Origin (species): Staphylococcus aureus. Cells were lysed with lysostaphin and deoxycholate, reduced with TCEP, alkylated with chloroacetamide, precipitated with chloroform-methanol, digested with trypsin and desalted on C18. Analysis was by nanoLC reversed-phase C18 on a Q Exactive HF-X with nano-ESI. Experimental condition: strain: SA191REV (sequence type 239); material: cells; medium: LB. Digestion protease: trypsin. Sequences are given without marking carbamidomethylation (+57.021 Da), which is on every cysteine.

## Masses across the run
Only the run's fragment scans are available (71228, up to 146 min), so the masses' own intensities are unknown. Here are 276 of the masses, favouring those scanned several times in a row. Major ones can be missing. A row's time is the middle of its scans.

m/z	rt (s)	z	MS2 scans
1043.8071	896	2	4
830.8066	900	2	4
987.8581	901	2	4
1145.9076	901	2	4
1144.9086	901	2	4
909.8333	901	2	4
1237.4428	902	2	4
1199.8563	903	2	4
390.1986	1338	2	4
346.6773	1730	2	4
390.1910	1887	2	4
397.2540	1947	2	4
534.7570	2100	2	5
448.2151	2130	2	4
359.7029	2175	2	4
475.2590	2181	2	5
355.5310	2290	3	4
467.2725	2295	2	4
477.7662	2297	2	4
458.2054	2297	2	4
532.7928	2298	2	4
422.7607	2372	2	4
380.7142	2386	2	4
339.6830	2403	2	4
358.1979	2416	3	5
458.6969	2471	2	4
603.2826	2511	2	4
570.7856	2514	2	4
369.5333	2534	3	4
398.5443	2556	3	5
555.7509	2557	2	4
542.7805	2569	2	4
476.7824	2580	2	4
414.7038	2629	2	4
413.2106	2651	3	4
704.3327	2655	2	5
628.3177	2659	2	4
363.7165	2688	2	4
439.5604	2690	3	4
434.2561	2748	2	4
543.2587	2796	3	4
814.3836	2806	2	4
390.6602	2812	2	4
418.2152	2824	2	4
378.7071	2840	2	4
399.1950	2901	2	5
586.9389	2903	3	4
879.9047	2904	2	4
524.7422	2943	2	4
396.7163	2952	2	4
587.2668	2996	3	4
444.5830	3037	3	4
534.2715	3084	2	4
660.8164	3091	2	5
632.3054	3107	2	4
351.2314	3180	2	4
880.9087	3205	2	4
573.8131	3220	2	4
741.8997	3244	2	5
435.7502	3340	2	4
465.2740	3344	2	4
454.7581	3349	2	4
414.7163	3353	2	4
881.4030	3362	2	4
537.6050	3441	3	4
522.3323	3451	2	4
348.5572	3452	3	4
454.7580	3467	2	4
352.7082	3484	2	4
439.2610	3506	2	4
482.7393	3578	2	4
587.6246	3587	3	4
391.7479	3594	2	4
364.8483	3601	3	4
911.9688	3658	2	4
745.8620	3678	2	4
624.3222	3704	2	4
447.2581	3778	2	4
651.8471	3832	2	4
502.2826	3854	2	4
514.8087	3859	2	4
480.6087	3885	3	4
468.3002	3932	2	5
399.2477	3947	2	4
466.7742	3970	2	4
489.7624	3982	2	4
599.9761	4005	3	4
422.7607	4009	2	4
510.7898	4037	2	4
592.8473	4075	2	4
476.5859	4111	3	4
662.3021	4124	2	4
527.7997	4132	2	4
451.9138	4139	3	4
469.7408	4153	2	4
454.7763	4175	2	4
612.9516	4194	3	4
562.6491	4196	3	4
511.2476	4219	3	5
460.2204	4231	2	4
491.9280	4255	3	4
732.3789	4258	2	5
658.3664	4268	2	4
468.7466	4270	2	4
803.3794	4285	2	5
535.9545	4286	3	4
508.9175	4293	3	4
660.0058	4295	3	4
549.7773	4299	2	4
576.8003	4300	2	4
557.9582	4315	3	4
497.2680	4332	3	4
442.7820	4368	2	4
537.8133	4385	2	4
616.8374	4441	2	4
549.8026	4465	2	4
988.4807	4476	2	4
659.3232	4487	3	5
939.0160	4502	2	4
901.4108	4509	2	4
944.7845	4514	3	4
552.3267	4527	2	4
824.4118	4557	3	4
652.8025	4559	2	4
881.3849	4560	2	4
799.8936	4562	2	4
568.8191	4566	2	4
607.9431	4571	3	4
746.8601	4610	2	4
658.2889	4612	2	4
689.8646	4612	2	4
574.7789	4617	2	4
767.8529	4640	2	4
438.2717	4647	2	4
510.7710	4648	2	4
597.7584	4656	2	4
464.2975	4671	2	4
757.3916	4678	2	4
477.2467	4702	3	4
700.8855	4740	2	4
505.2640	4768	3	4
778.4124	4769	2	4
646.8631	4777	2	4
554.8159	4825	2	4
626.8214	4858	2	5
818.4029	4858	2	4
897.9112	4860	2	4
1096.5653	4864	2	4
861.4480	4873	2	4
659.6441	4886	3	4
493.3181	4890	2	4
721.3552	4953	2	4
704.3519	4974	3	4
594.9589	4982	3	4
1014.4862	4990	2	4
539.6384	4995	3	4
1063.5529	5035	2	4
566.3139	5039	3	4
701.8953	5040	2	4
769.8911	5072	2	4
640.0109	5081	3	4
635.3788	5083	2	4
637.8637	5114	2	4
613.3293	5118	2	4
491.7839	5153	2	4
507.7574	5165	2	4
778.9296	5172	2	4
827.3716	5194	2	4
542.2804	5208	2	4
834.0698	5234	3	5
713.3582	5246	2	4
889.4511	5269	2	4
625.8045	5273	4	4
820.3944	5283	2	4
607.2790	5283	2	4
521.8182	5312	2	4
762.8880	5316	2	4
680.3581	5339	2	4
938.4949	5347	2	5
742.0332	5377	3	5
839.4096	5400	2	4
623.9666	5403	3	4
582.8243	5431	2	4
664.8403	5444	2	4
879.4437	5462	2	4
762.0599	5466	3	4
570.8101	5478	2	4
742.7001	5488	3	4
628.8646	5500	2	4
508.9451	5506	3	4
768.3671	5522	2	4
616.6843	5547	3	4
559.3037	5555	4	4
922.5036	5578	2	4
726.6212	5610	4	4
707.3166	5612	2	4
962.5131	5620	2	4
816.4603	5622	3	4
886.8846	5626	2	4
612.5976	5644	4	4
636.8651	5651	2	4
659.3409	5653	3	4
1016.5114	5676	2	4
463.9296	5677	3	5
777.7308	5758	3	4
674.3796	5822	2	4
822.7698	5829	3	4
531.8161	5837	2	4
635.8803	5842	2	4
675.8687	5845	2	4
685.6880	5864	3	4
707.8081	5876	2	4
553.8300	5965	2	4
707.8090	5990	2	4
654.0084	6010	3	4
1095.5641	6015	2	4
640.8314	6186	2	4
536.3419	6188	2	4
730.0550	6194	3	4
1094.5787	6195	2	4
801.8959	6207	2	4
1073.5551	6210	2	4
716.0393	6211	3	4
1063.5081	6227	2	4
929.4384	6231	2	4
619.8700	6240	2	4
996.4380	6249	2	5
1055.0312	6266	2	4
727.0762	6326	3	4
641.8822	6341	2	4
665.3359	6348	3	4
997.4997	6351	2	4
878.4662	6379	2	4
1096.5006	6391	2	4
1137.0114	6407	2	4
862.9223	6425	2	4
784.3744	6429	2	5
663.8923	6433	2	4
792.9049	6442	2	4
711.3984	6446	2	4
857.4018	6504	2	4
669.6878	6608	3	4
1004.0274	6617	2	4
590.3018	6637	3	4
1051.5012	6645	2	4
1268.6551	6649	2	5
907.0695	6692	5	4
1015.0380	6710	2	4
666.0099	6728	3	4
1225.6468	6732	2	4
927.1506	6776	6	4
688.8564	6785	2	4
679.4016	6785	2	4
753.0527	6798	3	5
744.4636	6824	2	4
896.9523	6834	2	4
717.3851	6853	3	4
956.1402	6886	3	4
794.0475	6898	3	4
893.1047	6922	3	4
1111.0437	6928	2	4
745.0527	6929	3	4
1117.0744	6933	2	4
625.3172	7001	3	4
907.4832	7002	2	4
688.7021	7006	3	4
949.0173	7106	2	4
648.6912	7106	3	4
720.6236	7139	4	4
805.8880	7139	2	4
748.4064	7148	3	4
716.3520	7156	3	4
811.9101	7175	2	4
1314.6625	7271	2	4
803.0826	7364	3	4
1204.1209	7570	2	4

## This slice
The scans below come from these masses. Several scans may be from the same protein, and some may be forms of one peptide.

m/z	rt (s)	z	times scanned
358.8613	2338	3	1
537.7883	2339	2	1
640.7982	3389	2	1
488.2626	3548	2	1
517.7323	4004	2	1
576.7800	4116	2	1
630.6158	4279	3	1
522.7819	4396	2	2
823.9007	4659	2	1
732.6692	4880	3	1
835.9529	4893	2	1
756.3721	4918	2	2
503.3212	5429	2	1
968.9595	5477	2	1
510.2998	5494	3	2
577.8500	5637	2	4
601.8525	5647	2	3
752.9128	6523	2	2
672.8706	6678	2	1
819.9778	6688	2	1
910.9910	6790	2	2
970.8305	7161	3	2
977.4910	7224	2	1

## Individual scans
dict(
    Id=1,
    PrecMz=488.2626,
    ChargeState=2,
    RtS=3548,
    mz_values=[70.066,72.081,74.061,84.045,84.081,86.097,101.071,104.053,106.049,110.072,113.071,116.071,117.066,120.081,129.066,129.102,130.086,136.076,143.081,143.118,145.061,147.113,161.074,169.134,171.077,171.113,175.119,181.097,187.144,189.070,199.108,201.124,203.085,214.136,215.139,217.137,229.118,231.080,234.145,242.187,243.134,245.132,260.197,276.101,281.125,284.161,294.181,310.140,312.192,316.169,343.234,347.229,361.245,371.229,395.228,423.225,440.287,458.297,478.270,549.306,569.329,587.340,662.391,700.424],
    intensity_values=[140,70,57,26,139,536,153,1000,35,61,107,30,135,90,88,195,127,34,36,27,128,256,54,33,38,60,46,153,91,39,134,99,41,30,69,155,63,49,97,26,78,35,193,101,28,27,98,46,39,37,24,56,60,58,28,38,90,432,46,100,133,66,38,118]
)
Sequence: SGMLEPTIK
Match confidence: 99%
Source protein: 2,3-bisphosphoglycerate-independent phosphoglycerate mutase (gpmI, P64269)
Fragment assignments:
70.066	imm P
74.061	imm T
84.045	imm E-H2O
84.081	imm K-NH3
86.097	imm L/I
104.053	imm M
117.066	a2
129.102	y1-H2O
130.086	y1-NH3
145.061	b2
147.113	y1
161.074	int. GM-CO
171.113	int. PT-CO
181.097	int. PT-H2O
187.144	int. TI-CO
189.070	int. GM
199.108	int. PT
215.139	int. TI
217.137	int. ML-CO
242.187	y2-H2O
243.134	int. LE
245.132	int. ML
260.197	y2
276.101	b3
294.181	int. PTI-H2O
312.192	int. PTI
343.234	y3-H2O
361.245	y3
440.287	y4-H2O
458.297	y4
569.329	y5-H2O
587.340	y5
700.424	y6

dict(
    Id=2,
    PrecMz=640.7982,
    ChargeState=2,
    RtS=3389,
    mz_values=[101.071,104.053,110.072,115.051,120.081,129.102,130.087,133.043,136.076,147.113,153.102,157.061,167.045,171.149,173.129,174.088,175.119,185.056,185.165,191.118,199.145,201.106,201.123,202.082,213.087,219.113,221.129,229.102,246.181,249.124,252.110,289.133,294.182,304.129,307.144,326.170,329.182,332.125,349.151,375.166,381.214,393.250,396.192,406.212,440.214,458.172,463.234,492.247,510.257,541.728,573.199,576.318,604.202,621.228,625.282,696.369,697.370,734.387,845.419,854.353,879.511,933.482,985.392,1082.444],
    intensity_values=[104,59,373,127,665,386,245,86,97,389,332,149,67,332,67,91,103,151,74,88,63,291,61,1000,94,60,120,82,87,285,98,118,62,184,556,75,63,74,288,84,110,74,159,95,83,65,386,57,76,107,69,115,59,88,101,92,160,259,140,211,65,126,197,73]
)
Sequence: VVPMNDDESFK
Match confidence: 99%
Source protein: Tetratricopeptide repeat protein (G0004_02705, A0A6B5TTI3)
Fragment assignments:
104.053	imm M
120.081	imm F
129.102	y1-H2O
130.087	y1-NH3
147.113	y1
171.149	a2
199.145	b2
294.182	y2
381.214	y3
458.172	int. PMND
492.247	y4-H2O
510.257	y4
541.728	y9²⁺
573.199	int. PMNDD
625.282	y5
854.353	y7
985.392	y8
1082.444	y9

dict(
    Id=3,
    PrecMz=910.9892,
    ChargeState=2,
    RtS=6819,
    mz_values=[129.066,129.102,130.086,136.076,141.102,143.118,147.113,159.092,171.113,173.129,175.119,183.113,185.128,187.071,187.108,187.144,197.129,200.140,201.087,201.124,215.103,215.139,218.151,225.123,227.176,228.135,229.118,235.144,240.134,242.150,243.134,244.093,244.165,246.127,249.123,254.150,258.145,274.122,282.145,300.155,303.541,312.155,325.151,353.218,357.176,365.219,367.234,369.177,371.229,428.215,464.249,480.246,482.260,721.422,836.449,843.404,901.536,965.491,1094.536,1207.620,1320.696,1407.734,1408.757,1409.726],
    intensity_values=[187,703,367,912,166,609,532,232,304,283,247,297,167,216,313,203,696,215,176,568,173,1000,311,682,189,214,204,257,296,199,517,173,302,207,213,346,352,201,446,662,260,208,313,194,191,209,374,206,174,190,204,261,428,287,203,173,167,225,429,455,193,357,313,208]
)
Sequence: EIGISLLEEDKIDFAK isolated at M+1
Match confidence: 90%
Source protein: Phosphoglycerate kinase (pgk, P68820)
Fragment assignments:
129.102	y1-H2O
130.086	y1-NH3
147.113	y1
200.140	y2-H2O
201.124	y2-NH3
215.139	a2
218.151	y2
225.123	b2-H2O
240.134	int. GIS-H2O
243.134	b2
258.145	int. GIS
282.145	b3-H2O
300.155	b3
365.219	y3
371.229	int. IGIS
480.246	y4
482.260	b5-H2O
721.422	y6
836.449	y7
965.491	y8
1094.536	y9
1207.620	y10
1320.696	y11
1407.734	y12

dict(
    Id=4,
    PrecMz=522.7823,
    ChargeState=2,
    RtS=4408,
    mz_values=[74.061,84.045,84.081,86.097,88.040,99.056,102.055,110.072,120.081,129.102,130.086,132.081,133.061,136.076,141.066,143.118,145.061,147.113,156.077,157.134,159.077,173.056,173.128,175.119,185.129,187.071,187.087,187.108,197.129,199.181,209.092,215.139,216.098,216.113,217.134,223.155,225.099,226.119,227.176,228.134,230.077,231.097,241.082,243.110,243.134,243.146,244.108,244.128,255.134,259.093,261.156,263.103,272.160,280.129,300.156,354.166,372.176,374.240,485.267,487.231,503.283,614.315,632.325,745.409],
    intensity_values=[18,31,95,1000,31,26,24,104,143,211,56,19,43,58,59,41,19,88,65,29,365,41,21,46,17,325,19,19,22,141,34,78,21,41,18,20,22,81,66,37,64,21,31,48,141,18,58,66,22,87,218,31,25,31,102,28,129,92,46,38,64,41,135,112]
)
Sequence: DALLEELNK
Match confidence: 99%
Source protein: 2,3-bisphosphoglycerate-independent phosphoglycerate mutase (gpmI, P64269)
Fragment assignments:
84.045	imm E-H2O
84.081	imm K-NH3
86.097	imm L/I
88.040	a1
102.055	imm E
129.102	y1-H2O
130.086	y1-NH3
147.113	y1
157.134	int. AL-CO
159.077	a2
185.129	int. AL
187.071	b2
199.181	int. LL-CO
215.139	int. LE-CO
227.176	int. LL
228.134	int. LN
231.097	int. EE-CO
241.082	int. EE-H2O
243.134	int. LE
243.146	y2-H2O
244.128	y2-NH3
259.093	int. EE
261.156	y2
272.160	a3
300.156	b3
354.166	int. LEE-H2O
372.176	int. LEE
374.240	y3
485.267	y4-H2O
503.283	y4
614.315	y5-H2O
632.325	y5
745.409	y6

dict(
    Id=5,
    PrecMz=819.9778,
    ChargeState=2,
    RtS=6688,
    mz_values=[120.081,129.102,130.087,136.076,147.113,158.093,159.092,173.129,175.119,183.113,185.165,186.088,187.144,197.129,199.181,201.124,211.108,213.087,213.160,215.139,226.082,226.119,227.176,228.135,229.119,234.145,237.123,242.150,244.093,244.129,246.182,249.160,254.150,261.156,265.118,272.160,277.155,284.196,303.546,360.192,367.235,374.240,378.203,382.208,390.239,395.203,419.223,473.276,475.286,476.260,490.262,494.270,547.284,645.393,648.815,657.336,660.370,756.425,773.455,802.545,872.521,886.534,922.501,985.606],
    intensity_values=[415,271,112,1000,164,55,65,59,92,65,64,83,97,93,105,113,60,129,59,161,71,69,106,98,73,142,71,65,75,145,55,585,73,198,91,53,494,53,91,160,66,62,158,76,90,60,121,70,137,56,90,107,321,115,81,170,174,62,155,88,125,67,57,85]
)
Sequence: LYLTYLVQGLTLNK
Match confidence: 99%
Source protein: Tetratricopeptide repeat protein (G0004_02705, A0A6B5TTI3)
Fragment assignments:
129.102	y1-H2O
130.087	y1-NH3
136.076	imm Y
147.113	y1
158.093	int. QG-CO
185.165	int. LV-CO
186.088	int. QG
187.144	int. LT-CO
197.129	int. LT-H2O
213.160	int. LV
215.139	int. LT
228.135	int. VQ
237.123	int. TY-CO
244.129	y2-NH3
249.160	a2
254.150	int. GLT-H2O
261.156	y2
265.118	int. TY
272.160	int. GLT
277.155	b2
360.192	int. YLT-H2O
374.240	y3
378.203	int. YLT
390.239	b3
473.276	b4-H2O
475.286	y4
645.393	y6
756.425	y7-NH3
773.455	y7
872.521	y8
985.606	y9

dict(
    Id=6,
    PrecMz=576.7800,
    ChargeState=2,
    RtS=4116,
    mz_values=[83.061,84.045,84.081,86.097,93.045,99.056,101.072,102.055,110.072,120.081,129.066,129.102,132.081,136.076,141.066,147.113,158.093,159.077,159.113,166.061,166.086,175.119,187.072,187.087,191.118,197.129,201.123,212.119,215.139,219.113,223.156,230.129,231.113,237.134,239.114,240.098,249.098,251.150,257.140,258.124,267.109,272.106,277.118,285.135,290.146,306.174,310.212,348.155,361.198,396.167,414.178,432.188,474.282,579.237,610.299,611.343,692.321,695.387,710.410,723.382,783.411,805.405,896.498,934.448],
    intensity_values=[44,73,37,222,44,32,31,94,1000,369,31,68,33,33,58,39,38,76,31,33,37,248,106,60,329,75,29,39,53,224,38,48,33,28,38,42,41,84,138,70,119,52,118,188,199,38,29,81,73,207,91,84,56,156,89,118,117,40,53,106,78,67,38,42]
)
Sequence: AFELISSDDR
Match confidence: 99%
Source protein: Farnesyl diphosphate synthase (G0X55_09735, A0A6G4QPG6)
Fragment assignments:
84.045	imm E-H2O
86.097	imm L/I
102.055	imm E
120.081	imm F
158.093	y1-NH3
175.119	y1
191.118	a2
219.113	b2
290.146	y2
348.155	b3
579.237	y5
692.321	y6
805.405	y7
934.448	y8

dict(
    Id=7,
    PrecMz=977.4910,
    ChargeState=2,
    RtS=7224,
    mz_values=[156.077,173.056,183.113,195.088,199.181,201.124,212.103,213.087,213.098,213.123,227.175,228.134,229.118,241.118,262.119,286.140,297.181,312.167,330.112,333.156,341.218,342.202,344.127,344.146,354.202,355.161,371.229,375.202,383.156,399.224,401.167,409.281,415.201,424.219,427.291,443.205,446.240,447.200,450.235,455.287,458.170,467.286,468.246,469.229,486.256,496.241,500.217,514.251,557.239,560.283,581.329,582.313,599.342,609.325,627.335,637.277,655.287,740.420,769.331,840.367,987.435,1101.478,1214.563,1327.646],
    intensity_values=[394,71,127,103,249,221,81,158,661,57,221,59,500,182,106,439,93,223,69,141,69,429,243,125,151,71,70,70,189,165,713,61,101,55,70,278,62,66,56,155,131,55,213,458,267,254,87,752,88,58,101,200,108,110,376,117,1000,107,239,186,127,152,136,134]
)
Sequence: GDLDLIILNFANPDMVGH
Match confidence: 99%
Source protein: 2,3-bisphosphoglycerate-independent phosphoglycerate mutase (gpmI, P64269)
Fragment assignments:
156.077	y1
173.056	b2
195.088	y2-H2O
199.181	int. LI-CO
201.124	int. DL-CO
212.103	int. NP
213.087	int. PD
213.098	y2
227.175	int. LI
228.134	int. LN
229.118	int. DL
262.119	int. NF
286.140	b3
312.167	y3
333.156	int. NFA
341.218	int. ILN
342.202	int. LDL
344.127	int. PDM
344.146	int. DLD
375.202	int. LNF
383.156	b4-H2O
401.167	b4
443.205	y4
446.240	int. LNFA
447.200	int. NFAN
455.287	int. LDLI
458.170	int. NPDM
486.256	a5
496.241	b5-H2O
500.217	int. PDMVG
514.251	b5
599.342	a6
609.325	b6-H2O
627.335	b6
637.277	y6-H2O
655.287	y6
740.420	b7
769.331	y7
840.367	y8
987.435	y9
1101.478	y10
1214.563	y11
1327.646	y12

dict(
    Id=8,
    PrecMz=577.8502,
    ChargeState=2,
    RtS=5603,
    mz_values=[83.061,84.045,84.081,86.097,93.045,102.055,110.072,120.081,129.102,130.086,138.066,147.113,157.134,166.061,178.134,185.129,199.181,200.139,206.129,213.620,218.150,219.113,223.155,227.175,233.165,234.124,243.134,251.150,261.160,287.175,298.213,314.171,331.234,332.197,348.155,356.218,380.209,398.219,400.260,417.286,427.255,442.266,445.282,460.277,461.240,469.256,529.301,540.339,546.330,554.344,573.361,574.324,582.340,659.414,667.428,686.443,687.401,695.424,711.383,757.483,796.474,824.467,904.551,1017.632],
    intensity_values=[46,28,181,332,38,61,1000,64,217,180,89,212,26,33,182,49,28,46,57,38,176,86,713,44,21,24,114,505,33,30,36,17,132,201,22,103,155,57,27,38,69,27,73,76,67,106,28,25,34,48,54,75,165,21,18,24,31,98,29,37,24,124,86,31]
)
Sequence: HLFALLELAK
Match confidence: 99%
Source protein: 2,3-bisphosphoglycerate-independent phosphoglycerate mutase (gpmI, P64269)
Fragment assignments:
84.045	imm E-H2O
84.081	imm K-NH3
86.097	imm L/I
102.055	imm E
110.072	imm H
120.081	imm F
129.102	y1-H2O
130.086	y1-NH3
147.113	y1
157.134	int. AL-CO
185.129	int. AL
199.181	int. LL-CO
200.139	y2-H2O
218.150	y2
219.113	int. FA
223.155	a2
227.175	int. LL
233.165	int. LF-CO
243.134	int. LE
251.150	b2
261.160	int. LF
298.213	int. ALL
314.171	int. ELA
331.234	y3
332.197	int. LFA
356.218	int. LLE
380.209	b3-H2O
398.219	b3
427.255	int. ALLE
442.266	y4-H2O
445.282	int. LFAL
460.277	y4
469.256	b4
554.344	a5
573.361	y5
582.340	b5
667.428	a6
686.443	y6
695.424	b6
757.483	y7
796.474	a7
824.467	b7
904.551	y8
1017.632	y9

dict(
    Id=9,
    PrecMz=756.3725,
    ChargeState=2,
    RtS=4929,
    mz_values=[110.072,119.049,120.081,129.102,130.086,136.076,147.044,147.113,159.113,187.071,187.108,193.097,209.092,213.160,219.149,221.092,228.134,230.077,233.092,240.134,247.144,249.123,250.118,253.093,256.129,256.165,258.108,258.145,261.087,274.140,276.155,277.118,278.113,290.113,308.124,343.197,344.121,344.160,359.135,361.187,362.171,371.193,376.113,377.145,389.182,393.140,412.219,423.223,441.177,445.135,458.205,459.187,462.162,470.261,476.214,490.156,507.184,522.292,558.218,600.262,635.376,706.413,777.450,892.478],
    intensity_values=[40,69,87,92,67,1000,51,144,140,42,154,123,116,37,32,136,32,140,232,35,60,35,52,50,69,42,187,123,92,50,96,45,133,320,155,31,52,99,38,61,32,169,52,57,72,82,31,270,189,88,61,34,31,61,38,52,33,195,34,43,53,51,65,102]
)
Sequence: YNDNIDAAIVFEK
Match confidence: 99%
Source protein: 2,3-bisphosphoglycerate-independent phosphoglycerate mutase (gpmI, P64269)
Fragment assignments:
120.081	imm F
129.102	y1-H2O
130.086	y1-NH3
136.076	imm Y
147.113	y1
187.071	int. DA
213.160	int. IV
219.149	int. VF-CO
228.134	int. NI
230.077	int. ND
247.144	int. VF
249.123	int. FE-CO
250.118	a2
256.165	int. AAI
258.108	int. DAA
258.145	y2-H2O
261.087	b2-NH3
276.155	y2
277.118	int. FE
278.113	b2
344.121	int. NDN
371.193	int. IDAA
376.113	b3-NH3
393.140	b3
423.223	y3
490.156	b4-NH3
507.184	b4
522.292	y4
635.376	y5
706.413	y6
777.450	y7
892.478	y8

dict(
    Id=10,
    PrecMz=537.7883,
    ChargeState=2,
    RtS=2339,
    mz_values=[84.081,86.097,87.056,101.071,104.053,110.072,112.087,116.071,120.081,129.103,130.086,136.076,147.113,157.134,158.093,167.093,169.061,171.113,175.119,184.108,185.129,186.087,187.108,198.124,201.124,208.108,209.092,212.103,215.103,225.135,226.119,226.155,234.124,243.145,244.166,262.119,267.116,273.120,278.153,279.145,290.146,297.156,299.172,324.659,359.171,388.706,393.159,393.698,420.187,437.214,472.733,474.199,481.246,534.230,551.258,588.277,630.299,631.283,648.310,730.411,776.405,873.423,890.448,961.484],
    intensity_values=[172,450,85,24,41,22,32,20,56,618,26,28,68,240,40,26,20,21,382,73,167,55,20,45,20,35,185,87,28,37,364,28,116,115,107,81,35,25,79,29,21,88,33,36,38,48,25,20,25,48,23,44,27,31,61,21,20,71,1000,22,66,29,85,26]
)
Sequence: LANKPNFDR
Match confidence: 99%
Source protein: 2,3-bisphosphoglycerate-independent phosphoglycerate mutase (gpmI, P64269)
Fragment assignments:
84.081	imm K-NH3
86.097	imm L/I
87.056	imm N
112.087	imm R-NH3
120.081	imm F
157.134	a2
158.093	y1-NH3
175.119	y1
184.108	int. PN-CO
185.129	b2
186.087	int. AN
212.103	int. PN
226.155	int. KP
234.124	int. NF-CO
243.145	int. NK
262.119	int. NF
273.120	y2-NH3
290.146	y2
299.172	b3
324.659	y5²⁺
359.171	int. PNF
388.706	y6²⁺
420.187	y3-NH3
437.214	y3
472.733	y8-NH3²⁺
474.199	int. PNFD
481.246	y8²⁺
534.230	y4-NH3
551.258	y4
630.299	y5-H2O
631.283	y5-NH3
648.310	y5
776.405	y6
873.423	y7-NH3
890.448	y7
961.484	y8

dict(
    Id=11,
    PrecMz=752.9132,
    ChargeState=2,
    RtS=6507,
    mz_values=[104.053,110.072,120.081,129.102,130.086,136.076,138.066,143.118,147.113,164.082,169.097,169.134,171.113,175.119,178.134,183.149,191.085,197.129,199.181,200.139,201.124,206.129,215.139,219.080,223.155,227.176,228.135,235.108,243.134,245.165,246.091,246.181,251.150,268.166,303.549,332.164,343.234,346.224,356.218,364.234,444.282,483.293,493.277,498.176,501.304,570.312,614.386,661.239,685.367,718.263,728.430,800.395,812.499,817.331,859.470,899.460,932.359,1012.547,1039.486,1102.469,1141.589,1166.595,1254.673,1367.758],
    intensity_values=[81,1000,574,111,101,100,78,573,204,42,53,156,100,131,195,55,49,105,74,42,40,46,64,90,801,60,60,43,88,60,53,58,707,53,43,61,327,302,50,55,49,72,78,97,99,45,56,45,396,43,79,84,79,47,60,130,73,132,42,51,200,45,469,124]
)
Sequence: HLLEIVDLFYSR
Match confidence: 99%
Source protein: Farnesyl diphosphate synthase (G0X55_09735, A0A6G4QPG6)
Fragment assignments:
110.072	imm H
120.081	imm F
136.076	imm Y
175.119	y1
199.181	int. LL-CO
215.139	int. LE-CO
223.155	a2
227.176	int. LL
243.134	int. LE
251.150	b2
346.224	b3-H2O
356.218	int. LLE
364.234	b3
493.277	b4
685.367	y5
800.395	y6
899.460	y7
1012.547	y8
1141.589	y9
1254.673	y10
1367.758	y11

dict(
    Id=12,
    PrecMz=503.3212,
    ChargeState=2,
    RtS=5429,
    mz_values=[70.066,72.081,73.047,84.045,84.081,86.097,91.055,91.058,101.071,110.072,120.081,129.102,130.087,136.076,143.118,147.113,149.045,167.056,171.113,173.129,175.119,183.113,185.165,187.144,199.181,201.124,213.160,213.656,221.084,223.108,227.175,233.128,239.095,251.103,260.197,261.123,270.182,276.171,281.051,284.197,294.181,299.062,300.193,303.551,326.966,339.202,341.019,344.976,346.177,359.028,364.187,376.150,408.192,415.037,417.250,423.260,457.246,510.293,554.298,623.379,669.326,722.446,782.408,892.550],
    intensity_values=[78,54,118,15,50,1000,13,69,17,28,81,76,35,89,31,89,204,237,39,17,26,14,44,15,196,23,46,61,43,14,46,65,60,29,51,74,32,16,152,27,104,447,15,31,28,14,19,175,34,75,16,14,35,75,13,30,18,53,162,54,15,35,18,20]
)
Sequence: LGIVLSYLK
Match confidence: 99%
Source protein: Tetratricopeptide repeat protein (G0004_02705, A0A6B5TTI3)
Fragment assignments:
72.081	imm V
84.081	imm K-NH3
86.097	imm L/I
129.102	y1-H2O
130.087	y1-NH3
136.076	imm Y
143.118	a2
147.113	y1
171.113	b2
260.197	y2
270.182	int. GIV
284.197	b3
300.193	int. VLS
346.177	int. LSY-H2O
364.187	int. LSY
423.260	y3
510.293	y4
623.379	y5
722.446	y6
892.550	y8

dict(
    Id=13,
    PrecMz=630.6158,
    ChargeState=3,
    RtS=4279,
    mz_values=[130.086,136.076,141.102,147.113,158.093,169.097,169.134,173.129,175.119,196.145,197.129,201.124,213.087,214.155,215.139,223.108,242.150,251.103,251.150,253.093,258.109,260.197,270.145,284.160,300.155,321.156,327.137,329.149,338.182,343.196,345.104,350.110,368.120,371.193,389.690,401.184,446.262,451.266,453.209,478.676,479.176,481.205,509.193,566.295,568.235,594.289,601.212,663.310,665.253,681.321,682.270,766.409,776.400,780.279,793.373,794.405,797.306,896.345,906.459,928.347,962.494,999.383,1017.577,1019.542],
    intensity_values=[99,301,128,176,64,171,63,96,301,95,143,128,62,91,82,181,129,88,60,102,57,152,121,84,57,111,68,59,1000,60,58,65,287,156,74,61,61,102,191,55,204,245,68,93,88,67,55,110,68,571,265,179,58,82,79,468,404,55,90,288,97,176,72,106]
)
Sequence: SLIHDDLPAMDNDDYR
Match confidence: 99%
Source protein: Farnesyl diphosphate synthase (G0X55_09735, A0A6G4QPG6)
Fragment assignments:
136.076	imm Y
141.102	int. PA-CO
158.093	y1-NH3
169.097	int. PA
173.129	a2
175.119	y1
201.124	b2
251.150	int. IH
253.093	int. HD
321.156	y2-NH3
338.182	y2
345.104	int. DND
368.120	int. HDD
451.266	b4
453.209	y3
481.205	int. IHDD
566.295	b5
568.235	y4
663.310	b6-H2O
665.253	y5-NH3
681.321	b6
766.409	a7
776.400	b7-H2O
780.279	y6-NH3
794.405	b7
797.306	y6
928.347	y7
962.494	b9
999.383	y8

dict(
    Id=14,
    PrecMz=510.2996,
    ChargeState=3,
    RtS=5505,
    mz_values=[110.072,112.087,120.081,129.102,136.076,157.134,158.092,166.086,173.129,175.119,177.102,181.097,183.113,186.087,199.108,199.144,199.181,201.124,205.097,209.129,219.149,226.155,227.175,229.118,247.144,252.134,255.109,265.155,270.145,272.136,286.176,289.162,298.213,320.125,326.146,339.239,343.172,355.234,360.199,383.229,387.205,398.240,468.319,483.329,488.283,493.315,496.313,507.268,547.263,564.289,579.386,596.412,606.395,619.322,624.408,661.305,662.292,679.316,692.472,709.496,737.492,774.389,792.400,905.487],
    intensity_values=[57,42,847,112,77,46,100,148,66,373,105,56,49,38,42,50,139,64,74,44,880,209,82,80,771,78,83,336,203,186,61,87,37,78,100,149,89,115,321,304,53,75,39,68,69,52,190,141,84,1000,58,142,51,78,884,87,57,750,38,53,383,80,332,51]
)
Sequence: KPTALIILDGFANR
Match confidence: 99%
Source protein: 2,3-bisphosphoglycerate-independent phosphoglycerate mutase (gpmI, P64269)
Fragment assignments:
112.087	imm R-NH3
120.081	imm F
158.092	y1-NH3
175.119	y1
177.102	int. GF-CO
181.097	int. PT-H2O
186.087	int. AN
199.108	int. PT
199.181	int. LI-CO
201.124	int. LD-CO
205.097	int. GF
209.129	b2-NH3
226.155	b2
227.175	int. LI
229.118	int. LD
252.134	int. PTA-H2O
270.145	int. PTA
272.136	y2-NH3
286.176	int. TAL
289.162	y2
298.213	int. ALI
320.125	int. DGF
343.172	y3-NH3
360.199	y3
383.229	int. PTAL
398.240	b4
493.315	b5-H2O
496.313	int. PTALI
507.268	y4
547.263	y5-NH3
564.289	y5
596.412	a6
606.395	b6-H2O
624.408	b6
661.305	y6-H2O
662.292	y6-NH3
679.316	y6
709.496	a7
737.492	b7
774.389	y7-H2O
792.400	y7
905.487	y8

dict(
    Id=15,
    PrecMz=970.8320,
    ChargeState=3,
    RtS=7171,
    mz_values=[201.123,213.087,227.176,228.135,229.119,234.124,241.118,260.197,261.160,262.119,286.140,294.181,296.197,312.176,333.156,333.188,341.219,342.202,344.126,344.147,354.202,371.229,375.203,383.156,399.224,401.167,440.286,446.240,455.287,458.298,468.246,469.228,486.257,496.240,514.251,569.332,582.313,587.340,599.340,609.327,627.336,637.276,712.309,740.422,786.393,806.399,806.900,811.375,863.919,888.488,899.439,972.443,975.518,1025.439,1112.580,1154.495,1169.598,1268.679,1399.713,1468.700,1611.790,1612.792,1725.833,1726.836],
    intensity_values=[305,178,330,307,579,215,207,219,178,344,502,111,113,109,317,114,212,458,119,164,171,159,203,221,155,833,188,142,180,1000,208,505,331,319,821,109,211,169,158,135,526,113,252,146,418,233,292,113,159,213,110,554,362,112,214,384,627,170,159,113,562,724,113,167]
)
Relative to scan 7, the neutral mass is about 956.51 Da heavier. Recurring here: scan 7's b3, b4, b5, b6 and b7. Shifted by that mass: scan 7's y1 to 1112.580 (y10 here), y2 to 1169.598 (y11 here), y3 to 1268.679 (y12 here), y4 to 1399.713 (y13 here), y6 to 1611.790 (y15 here).
Sequence: GDLDLIILNFANPDMVGHSGMLEPTIK
Match confidence: 99%
Source protein: 2,3-bisphosphoglycerate-independent phosphoglycerate mutase (gpmI, P64269)
Fragment assignments:
201.123	int. DL-CO
213.087	int. PD
227.176	int. LI
228.135	int. LN
229.119	int. DL
234.124	int. NF-CO
260.197	y2
262.119	int. NF
286.140	b3
333.156	int. NFA
341.219	int. ILN
342.202	y6-NH3²⁺
344.126	int. PDM
344.147	int. DLD
375.203	int. LNF
383.156	b4-H2O
401.167	b4
440.286	y4-H2O
446.240	int. LNFA
455.287	int. LDLI
458.298	y4
486.257	a5
496.240	b5-H2O
514.251	b5
569.332	y5-H2O
587.340	y5
599.340	a6
609.327	b6-H2O
627.336	b6
637.276	int. PDMVGH
740.422	b7
806.399	y15²⁺
806.900	y15²⁺ isotope
888.488	y8
975.518	y9
1112.580	y10
1169.598	y11
1268.679	y12
1399.713	y13
1611.790	y15
1612.792	y15 isotope
1725.833	y16
1726.836	y16 isotope

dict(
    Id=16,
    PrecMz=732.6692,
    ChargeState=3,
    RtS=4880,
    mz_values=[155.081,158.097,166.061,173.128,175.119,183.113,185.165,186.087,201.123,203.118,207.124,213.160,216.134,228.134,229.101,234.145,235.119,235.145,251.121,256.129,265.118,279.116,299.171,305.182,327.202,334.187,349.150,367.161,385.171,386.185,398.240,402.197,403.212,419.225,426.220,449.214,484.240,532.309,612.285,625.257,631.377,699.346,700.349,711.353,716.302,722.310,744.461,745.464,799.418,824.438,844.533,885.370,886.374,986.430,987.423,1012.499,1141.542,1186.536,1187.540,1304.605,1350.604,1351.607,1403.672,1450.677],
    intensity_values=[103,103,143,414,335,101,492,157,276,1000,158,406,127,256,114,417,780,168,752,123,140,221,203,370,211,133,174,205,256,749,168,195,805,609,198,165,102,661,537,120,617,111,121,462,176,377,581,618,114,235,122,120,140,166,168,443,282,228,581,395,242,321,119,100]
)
Sequence: unknown
Seems to contain ions of: VTYTPHVDTGDYVIVINASK (3+), giving b2 201.123, y2 234.145, y3 305.182, y4 419.225, y5 532.309, y6 631.377, b6 699.346, y7 744.461, b11 1186.536

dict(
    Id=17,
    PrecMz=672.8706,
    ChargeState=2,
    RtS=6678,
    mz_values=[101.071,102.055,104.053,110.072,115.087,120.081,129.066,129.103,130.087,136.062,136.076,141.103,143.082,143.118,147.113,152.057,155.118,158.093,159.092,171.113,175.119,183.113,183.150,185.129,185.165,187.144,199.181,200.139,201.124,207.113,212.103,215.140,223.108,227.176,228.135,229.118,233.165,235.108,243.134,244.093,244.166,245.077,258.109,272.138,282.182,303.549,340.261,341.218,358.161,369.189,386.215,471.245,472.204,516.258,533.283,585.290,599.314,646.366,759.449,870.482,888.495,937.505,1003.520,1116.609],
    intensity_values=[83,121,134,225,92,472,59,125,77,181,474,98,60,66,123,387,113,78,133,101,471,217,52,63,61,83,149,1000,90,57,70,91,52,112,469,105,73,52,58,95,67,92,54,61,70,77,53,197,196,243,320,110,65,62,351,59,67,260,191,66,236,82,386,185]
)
Sequence: no peptide assigned

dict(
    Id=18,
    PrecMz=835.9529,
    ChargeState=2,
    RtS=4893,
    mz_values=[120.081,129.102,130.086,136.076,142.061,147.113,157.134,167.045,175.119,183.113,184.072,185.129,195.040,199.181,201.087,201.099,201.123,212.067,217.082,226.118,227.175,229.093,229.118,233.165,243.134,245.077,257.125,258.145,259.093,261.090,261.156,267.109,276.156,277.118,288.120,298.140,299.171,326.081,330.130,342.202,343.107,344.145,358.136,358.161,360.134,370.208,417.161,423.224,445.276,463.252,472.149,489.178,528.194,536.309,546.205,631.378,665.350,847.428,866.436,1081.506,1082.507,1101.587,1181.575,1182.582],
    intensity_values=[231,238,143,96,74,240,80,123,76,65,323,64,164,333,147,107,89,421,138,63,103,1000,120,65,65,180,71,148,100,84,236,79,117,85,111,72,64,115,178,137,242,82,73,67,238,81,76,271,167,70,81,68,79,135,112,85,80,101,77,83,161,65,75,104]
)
Sequence: LIDEVNNELSVAINK
Match confidence: 99%
Source protein: Farnesyl diphosphate synthase (G0X55_09735, A0A6G4QPG6)
Fragment assignments:
129.102	y1-H2O
130.086	y1-NH3
147.113	y1
199.181	a2
227.175	b2
261.156	y2
342.202	b3
445.276	y4
631.378	y6
665.350	y12²⁺
1101.587	y10

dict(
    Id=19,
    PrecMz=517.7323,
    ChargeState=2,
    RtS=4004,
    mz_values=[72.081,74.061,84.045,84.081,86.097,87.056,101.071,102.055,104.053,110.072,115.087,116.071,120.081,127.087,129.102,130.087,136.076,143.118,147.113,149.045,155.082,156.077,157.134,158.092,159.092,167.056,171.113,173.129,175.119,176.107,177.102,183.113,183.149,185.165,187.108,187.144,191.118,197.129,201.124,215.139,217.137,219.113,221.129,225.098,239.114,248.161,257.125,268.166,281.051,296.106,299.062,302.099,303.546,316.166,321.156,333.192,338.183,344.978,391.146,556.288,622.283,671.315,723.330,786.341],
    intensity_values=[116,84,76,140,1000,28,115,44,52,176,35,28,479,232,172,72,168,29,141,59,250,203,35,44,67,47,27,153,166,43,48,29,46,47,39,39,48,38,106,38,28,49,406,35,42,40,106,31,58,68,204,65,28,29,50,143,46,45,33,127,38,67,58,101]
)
Sequence: TFDDAFYR
Match confidence: 85%
Source protein: Tetratricopeptide repeat protein (G0004_02705, A0A6B5TTI3)
Fragment assignments:
74.061	a1
120.081	imm F
136.076	imm Y
158.092	y1-NH3
175.119	y1
221.129	a2
302.099	int. DDA
321.156	y2-NH3
338.183	y2
556.288	y4
671.315	y5
786.341	y6

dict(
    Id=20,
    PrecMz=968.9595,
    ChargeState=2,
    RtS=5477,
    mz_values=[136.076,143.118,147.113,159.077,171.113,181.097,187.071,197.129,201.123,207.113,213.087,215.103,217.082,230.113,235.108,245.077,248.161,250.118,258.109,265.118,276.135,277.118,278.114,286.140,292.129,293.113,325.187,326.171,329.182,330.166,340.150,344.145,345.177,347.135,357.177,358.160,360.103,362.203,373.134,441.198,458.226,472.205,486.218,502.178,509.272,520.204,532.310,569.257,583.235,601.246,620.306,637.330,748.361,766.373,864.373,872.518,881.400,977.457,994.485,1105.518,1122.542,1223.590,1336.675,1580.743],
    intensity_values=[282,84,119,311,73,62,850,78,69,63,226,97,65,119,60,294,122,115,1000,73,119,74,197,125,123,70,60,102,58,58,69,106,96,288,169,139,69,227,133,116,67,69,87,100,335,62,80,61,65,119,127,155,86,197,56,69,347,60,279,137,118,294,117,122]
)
Sequence: DAAVDELTQIDEQFNTK
Match confidence: 99%
Source protein: Farnesyl diphosphate synthase (G0X55_09735, A0A6G4QPG6)
Fragment assignments:
143.118	int. AV-CO
147.113	y1
159.077	a2
171.113	int. AV
187.071	b2
215.103	int. VD
217.082	int. DE-CO
230.113	a3
245.077	int. DE
248.161	y2
258.109	b3
276.135	int. QF
286.140	int. AVD
329.182	a4
340.150	int. DEL-H2O
344.145	int. VDE
345.177	y3-NH3
357.177	b4
358.160	int. DEL
362.203	y3
373.134	int. DEQ
458.226	int. TQID
472.205	b5
486.218	int. QIDE
509.272	y4
520.204	int. DEQF
583.235	b6-H2O
601.246	b6
620.306	y5-NH3
637.330	y5
748.361	y6-H2O
766.373	y6
864.373	y7-NH3
881.400	y7
977.457	y8-NH3
994.485	y8
1105.518	y9-NH3
1122.542	y9
1223.590	y10
1336.675	y11
1580.743	y13

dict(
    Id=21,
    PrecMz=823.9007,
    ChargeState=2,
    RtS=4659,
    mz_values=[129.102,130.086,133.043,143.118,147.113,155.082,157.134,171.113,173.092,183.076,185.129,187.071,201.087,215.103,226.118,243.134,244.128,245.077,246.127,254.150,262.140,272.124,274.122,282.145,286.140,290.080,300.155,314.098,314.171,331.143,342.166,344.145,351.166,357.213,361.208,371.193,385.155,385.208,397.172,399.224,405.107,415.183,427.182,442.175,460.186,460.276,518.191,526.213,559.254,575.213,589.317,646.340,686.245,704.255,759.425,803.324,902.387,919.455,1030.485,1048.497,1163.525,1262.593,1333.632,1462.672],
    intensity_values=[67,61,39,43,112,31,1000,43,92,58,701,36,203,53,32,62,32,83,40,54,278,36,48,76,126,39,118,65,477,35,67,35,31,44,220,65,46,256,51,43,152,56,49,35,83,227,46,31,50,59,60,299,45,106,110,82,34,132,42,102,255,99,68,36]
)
Sequence: AIEAVDECLGEVVDK
Match confidence: 99%
Source protein: 2,3-bisphosphoglycerate-independent phosphoglycerate mutase (gpmI, P64269)
Fragment assignments:
129.102	y1-H2O
130.086	y1-NH3
133.043	imm C(cam)
143.118	int. AV-CO
147.113	y1
157.134	a2
171.113	int. AV
173.092	int. EA-CO
183.076	int. EA-H2O
185.129	b2
187.071	int. GE
201.087	int. EA
215.103	int. VD
243.134	int. IE
244.128	y2-H2O
245.077	int. DE
246.127	int. CL-CO
262.140	y2
274.122	int. CL
282.145	int. EAV-H2O
286.140	int. AVD
290.080	int. EC
300.155	int. EAV
314.171	b3
331.143	int. CLG
344.145	int. VDE
357.213	a4
361.208	y3
385.208	b4
399.224	int. LGEV
405.107	int. DEC
415.183	int. EAVD
460.186	int. ECLG
460.276	y4
518.191	int. DECL
589.317	y5
646.340	y6
759.425	y7
919.455	y8
1030.485	y9-H2O
1048.497	y9
1163.525	y10
1262.593	y11
1333.632	y12
1462.672	y13

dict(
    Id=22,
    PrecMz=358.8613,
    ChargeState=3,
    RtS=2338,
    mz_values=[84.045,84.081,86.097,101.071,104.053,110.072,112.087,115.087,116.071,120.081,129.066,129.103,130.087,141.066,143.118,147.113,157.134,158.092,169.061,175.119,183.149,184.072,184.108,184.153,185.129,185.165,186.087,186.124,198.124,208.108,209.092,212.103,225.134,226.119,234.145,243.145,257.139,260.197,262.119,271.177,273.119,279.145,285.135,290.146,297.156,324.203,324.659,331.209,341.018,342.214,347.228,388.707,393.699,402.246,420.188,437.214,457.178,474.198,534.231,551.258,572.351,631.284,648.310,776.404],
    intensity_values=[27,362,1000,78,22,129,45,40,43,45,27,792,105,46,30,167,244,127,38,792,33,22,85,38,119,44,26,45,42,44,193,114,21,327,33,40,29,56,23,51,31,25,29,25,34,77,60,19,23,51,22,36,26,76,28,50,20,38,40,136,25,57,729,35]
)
Same neutral mass as scan 10, at another charge and at about the same time. Shared peaks include scan 10's y1, y2, y3, y4, y5, y5²⁺, y6 and y6²⁺.
Sequence: LANKPNFDR
Match confidence: 99%
Source protein: 2,3-bisphosphoglycerate-independent phosphoglycerate mutase (gpmI, P64269)
Fragment assignments:
84.081	imm K-NH3
86.097	imm L/I
112.087	imm R-NH3
120.081	imm F
157.134	a2
158.092	y1-NH3
175.119	y1
184.108	int. PN-CO
185.129	b2
186.087	int. AN
212.103	int. PN
243.145	int. NK
262.119	int. NF
271.177	a3
273.119	y2-NH3
290.146	y2
324.659	y5²⁺
388.707	y6²⁺
420.188	y3-NH3
437.214	y3
474.198	int. PNFD
534.231	y4-NH3
551.258	y4
631.284	y5-NH3
648.310	y5
776.404	y6

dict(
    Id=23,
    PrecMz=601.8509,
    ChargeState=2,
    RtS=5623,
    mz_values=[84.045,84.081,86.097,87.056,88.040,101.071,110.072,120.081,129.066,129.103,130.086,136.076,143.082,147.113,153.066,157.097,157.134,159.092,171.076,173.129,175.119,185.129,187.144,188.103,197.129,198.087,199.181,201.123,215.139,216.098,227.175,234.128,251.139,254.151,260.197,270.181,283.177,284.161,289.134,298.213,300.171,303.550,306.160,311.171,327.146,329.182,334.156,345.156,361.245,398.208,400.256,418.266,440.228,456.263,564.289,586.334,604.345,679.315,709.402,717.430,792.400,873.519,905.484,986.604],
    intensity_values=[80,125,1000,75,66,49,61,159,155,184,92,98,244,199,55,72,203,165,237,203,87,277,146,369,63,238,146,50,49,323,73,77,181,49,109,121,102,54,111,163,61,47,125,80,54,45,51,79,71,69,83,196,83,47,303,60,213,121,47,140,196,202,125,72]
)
Compared with scan 14, this peptide measures about 326.19 Da lighter. Recurring here: that scan's y1, y5, y6, y7 and y8. Moved by the same mass: scan 14's b6 to 298.213 (b3 here).
Sequence: ALIILDGFANR
Match confidence: 99%
Source protein: 2,3-bisphosphoglycerate-independent phosphoglycerate mutase (gpmI, P64269)
Fragment assignments:
86.097	imm L/I
87.056	imm N
88.040	imm D
120.081	imm F
157.134	a2
175.119	y1
185.129	b2
298.213	b3
564.289	y5
679.315	y6
792.400	y7
905.484	y8

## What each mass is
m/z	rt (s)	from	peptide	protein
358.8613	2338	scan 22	LANKPNFDR	gpmI
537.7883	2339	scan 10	LANKPNFDR	gpmI
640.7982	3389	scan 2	VVPMNDDESFK	Tetratricopeptide repeat protein (A0A6B5TTI3)
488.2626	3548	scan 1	SGMLEPTIK	gpmI
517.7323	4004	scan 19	TFDDAFYR	Tetratricopeptide repeat protein (A0A6B5TTI3)
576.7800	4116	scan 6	AFELISSDDR	Farnesyl diphosphate synthase (A0A6G4QPG6)
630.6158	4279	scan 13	SLIHDDLPAMDNDDYR	Farnesyl diphosphate synthase (A0A6G4QPG6)
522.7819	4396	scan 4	DALLEELNK	gpmI
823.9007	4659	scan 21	AIEAVDECLGEVVDK	gpmI
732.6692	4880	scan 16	unknown	-
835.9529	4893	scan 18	LIDEVNNELSVAINK	Farnesyl diphosphate synthase (A0A6G4QPG6)
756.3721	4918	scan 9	YNDNIDAAIVFEK	gpmI
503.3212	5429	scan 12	LGIVLSYLK	Tetratricopeptide repeat protein (A0A6B5TTI3)
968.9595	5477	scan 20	DAAVDELTQIDEQFNTK	Farnesyl diphosphate synthase (A0A6G4QPG6)
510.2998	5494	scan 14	KPTALIILDGFANR	gpmI
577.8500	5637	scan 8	HLFALLELAK	gpmI
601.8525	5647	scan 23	ALIILDGFANR	gpmI
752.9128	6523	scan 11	HLLEIVDLFYSR	Farnesyl diphosphate synthase (A0A6G4QPG6)
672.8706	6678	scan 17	unknown	-
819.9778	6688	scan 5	LYLTYLVQGLTLNK	Tetratricopeptide repeat protein (A0A6B5TTI3)
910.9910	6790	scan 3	EIGISLLEEDKIDFAK isolated at M+1	pgk
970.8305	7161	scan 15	GDLDLIILNFANPDMVGHSGMLEPTIK	gpmI
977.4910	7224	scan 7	GDLDLIILNFANPDMVGH	gpmI

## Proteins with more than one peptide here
- Scans 1, 4, 7, 8, 9, 10, 14, 15, 21, 22 and 23: 10 peptides of 2,3-bisphosphoglycerate-independent phosphoglycerate mutase (gpmI, P64269). These scans cover residues 4-17, 27-35, 128-137, 292-304 and 375-425 of its 505 residues.
- Scans 2, 5, 12 and 19: 4 peptides of Tetratricopeptide repeat protein (G0004_02705, A0A6B5TTI3). These scans cover residues 12-19, 239-258 and 377-390 of its 479 residues.
- Scans 6, 11, 13, 18 and 20: 5 peptides of Farnesyl diphosphate synthase (G0X55_09735, A0A6G4QPG6). These scans cover residues 9-23, 78-93, 119-128 and 263-291 of its 293 residues.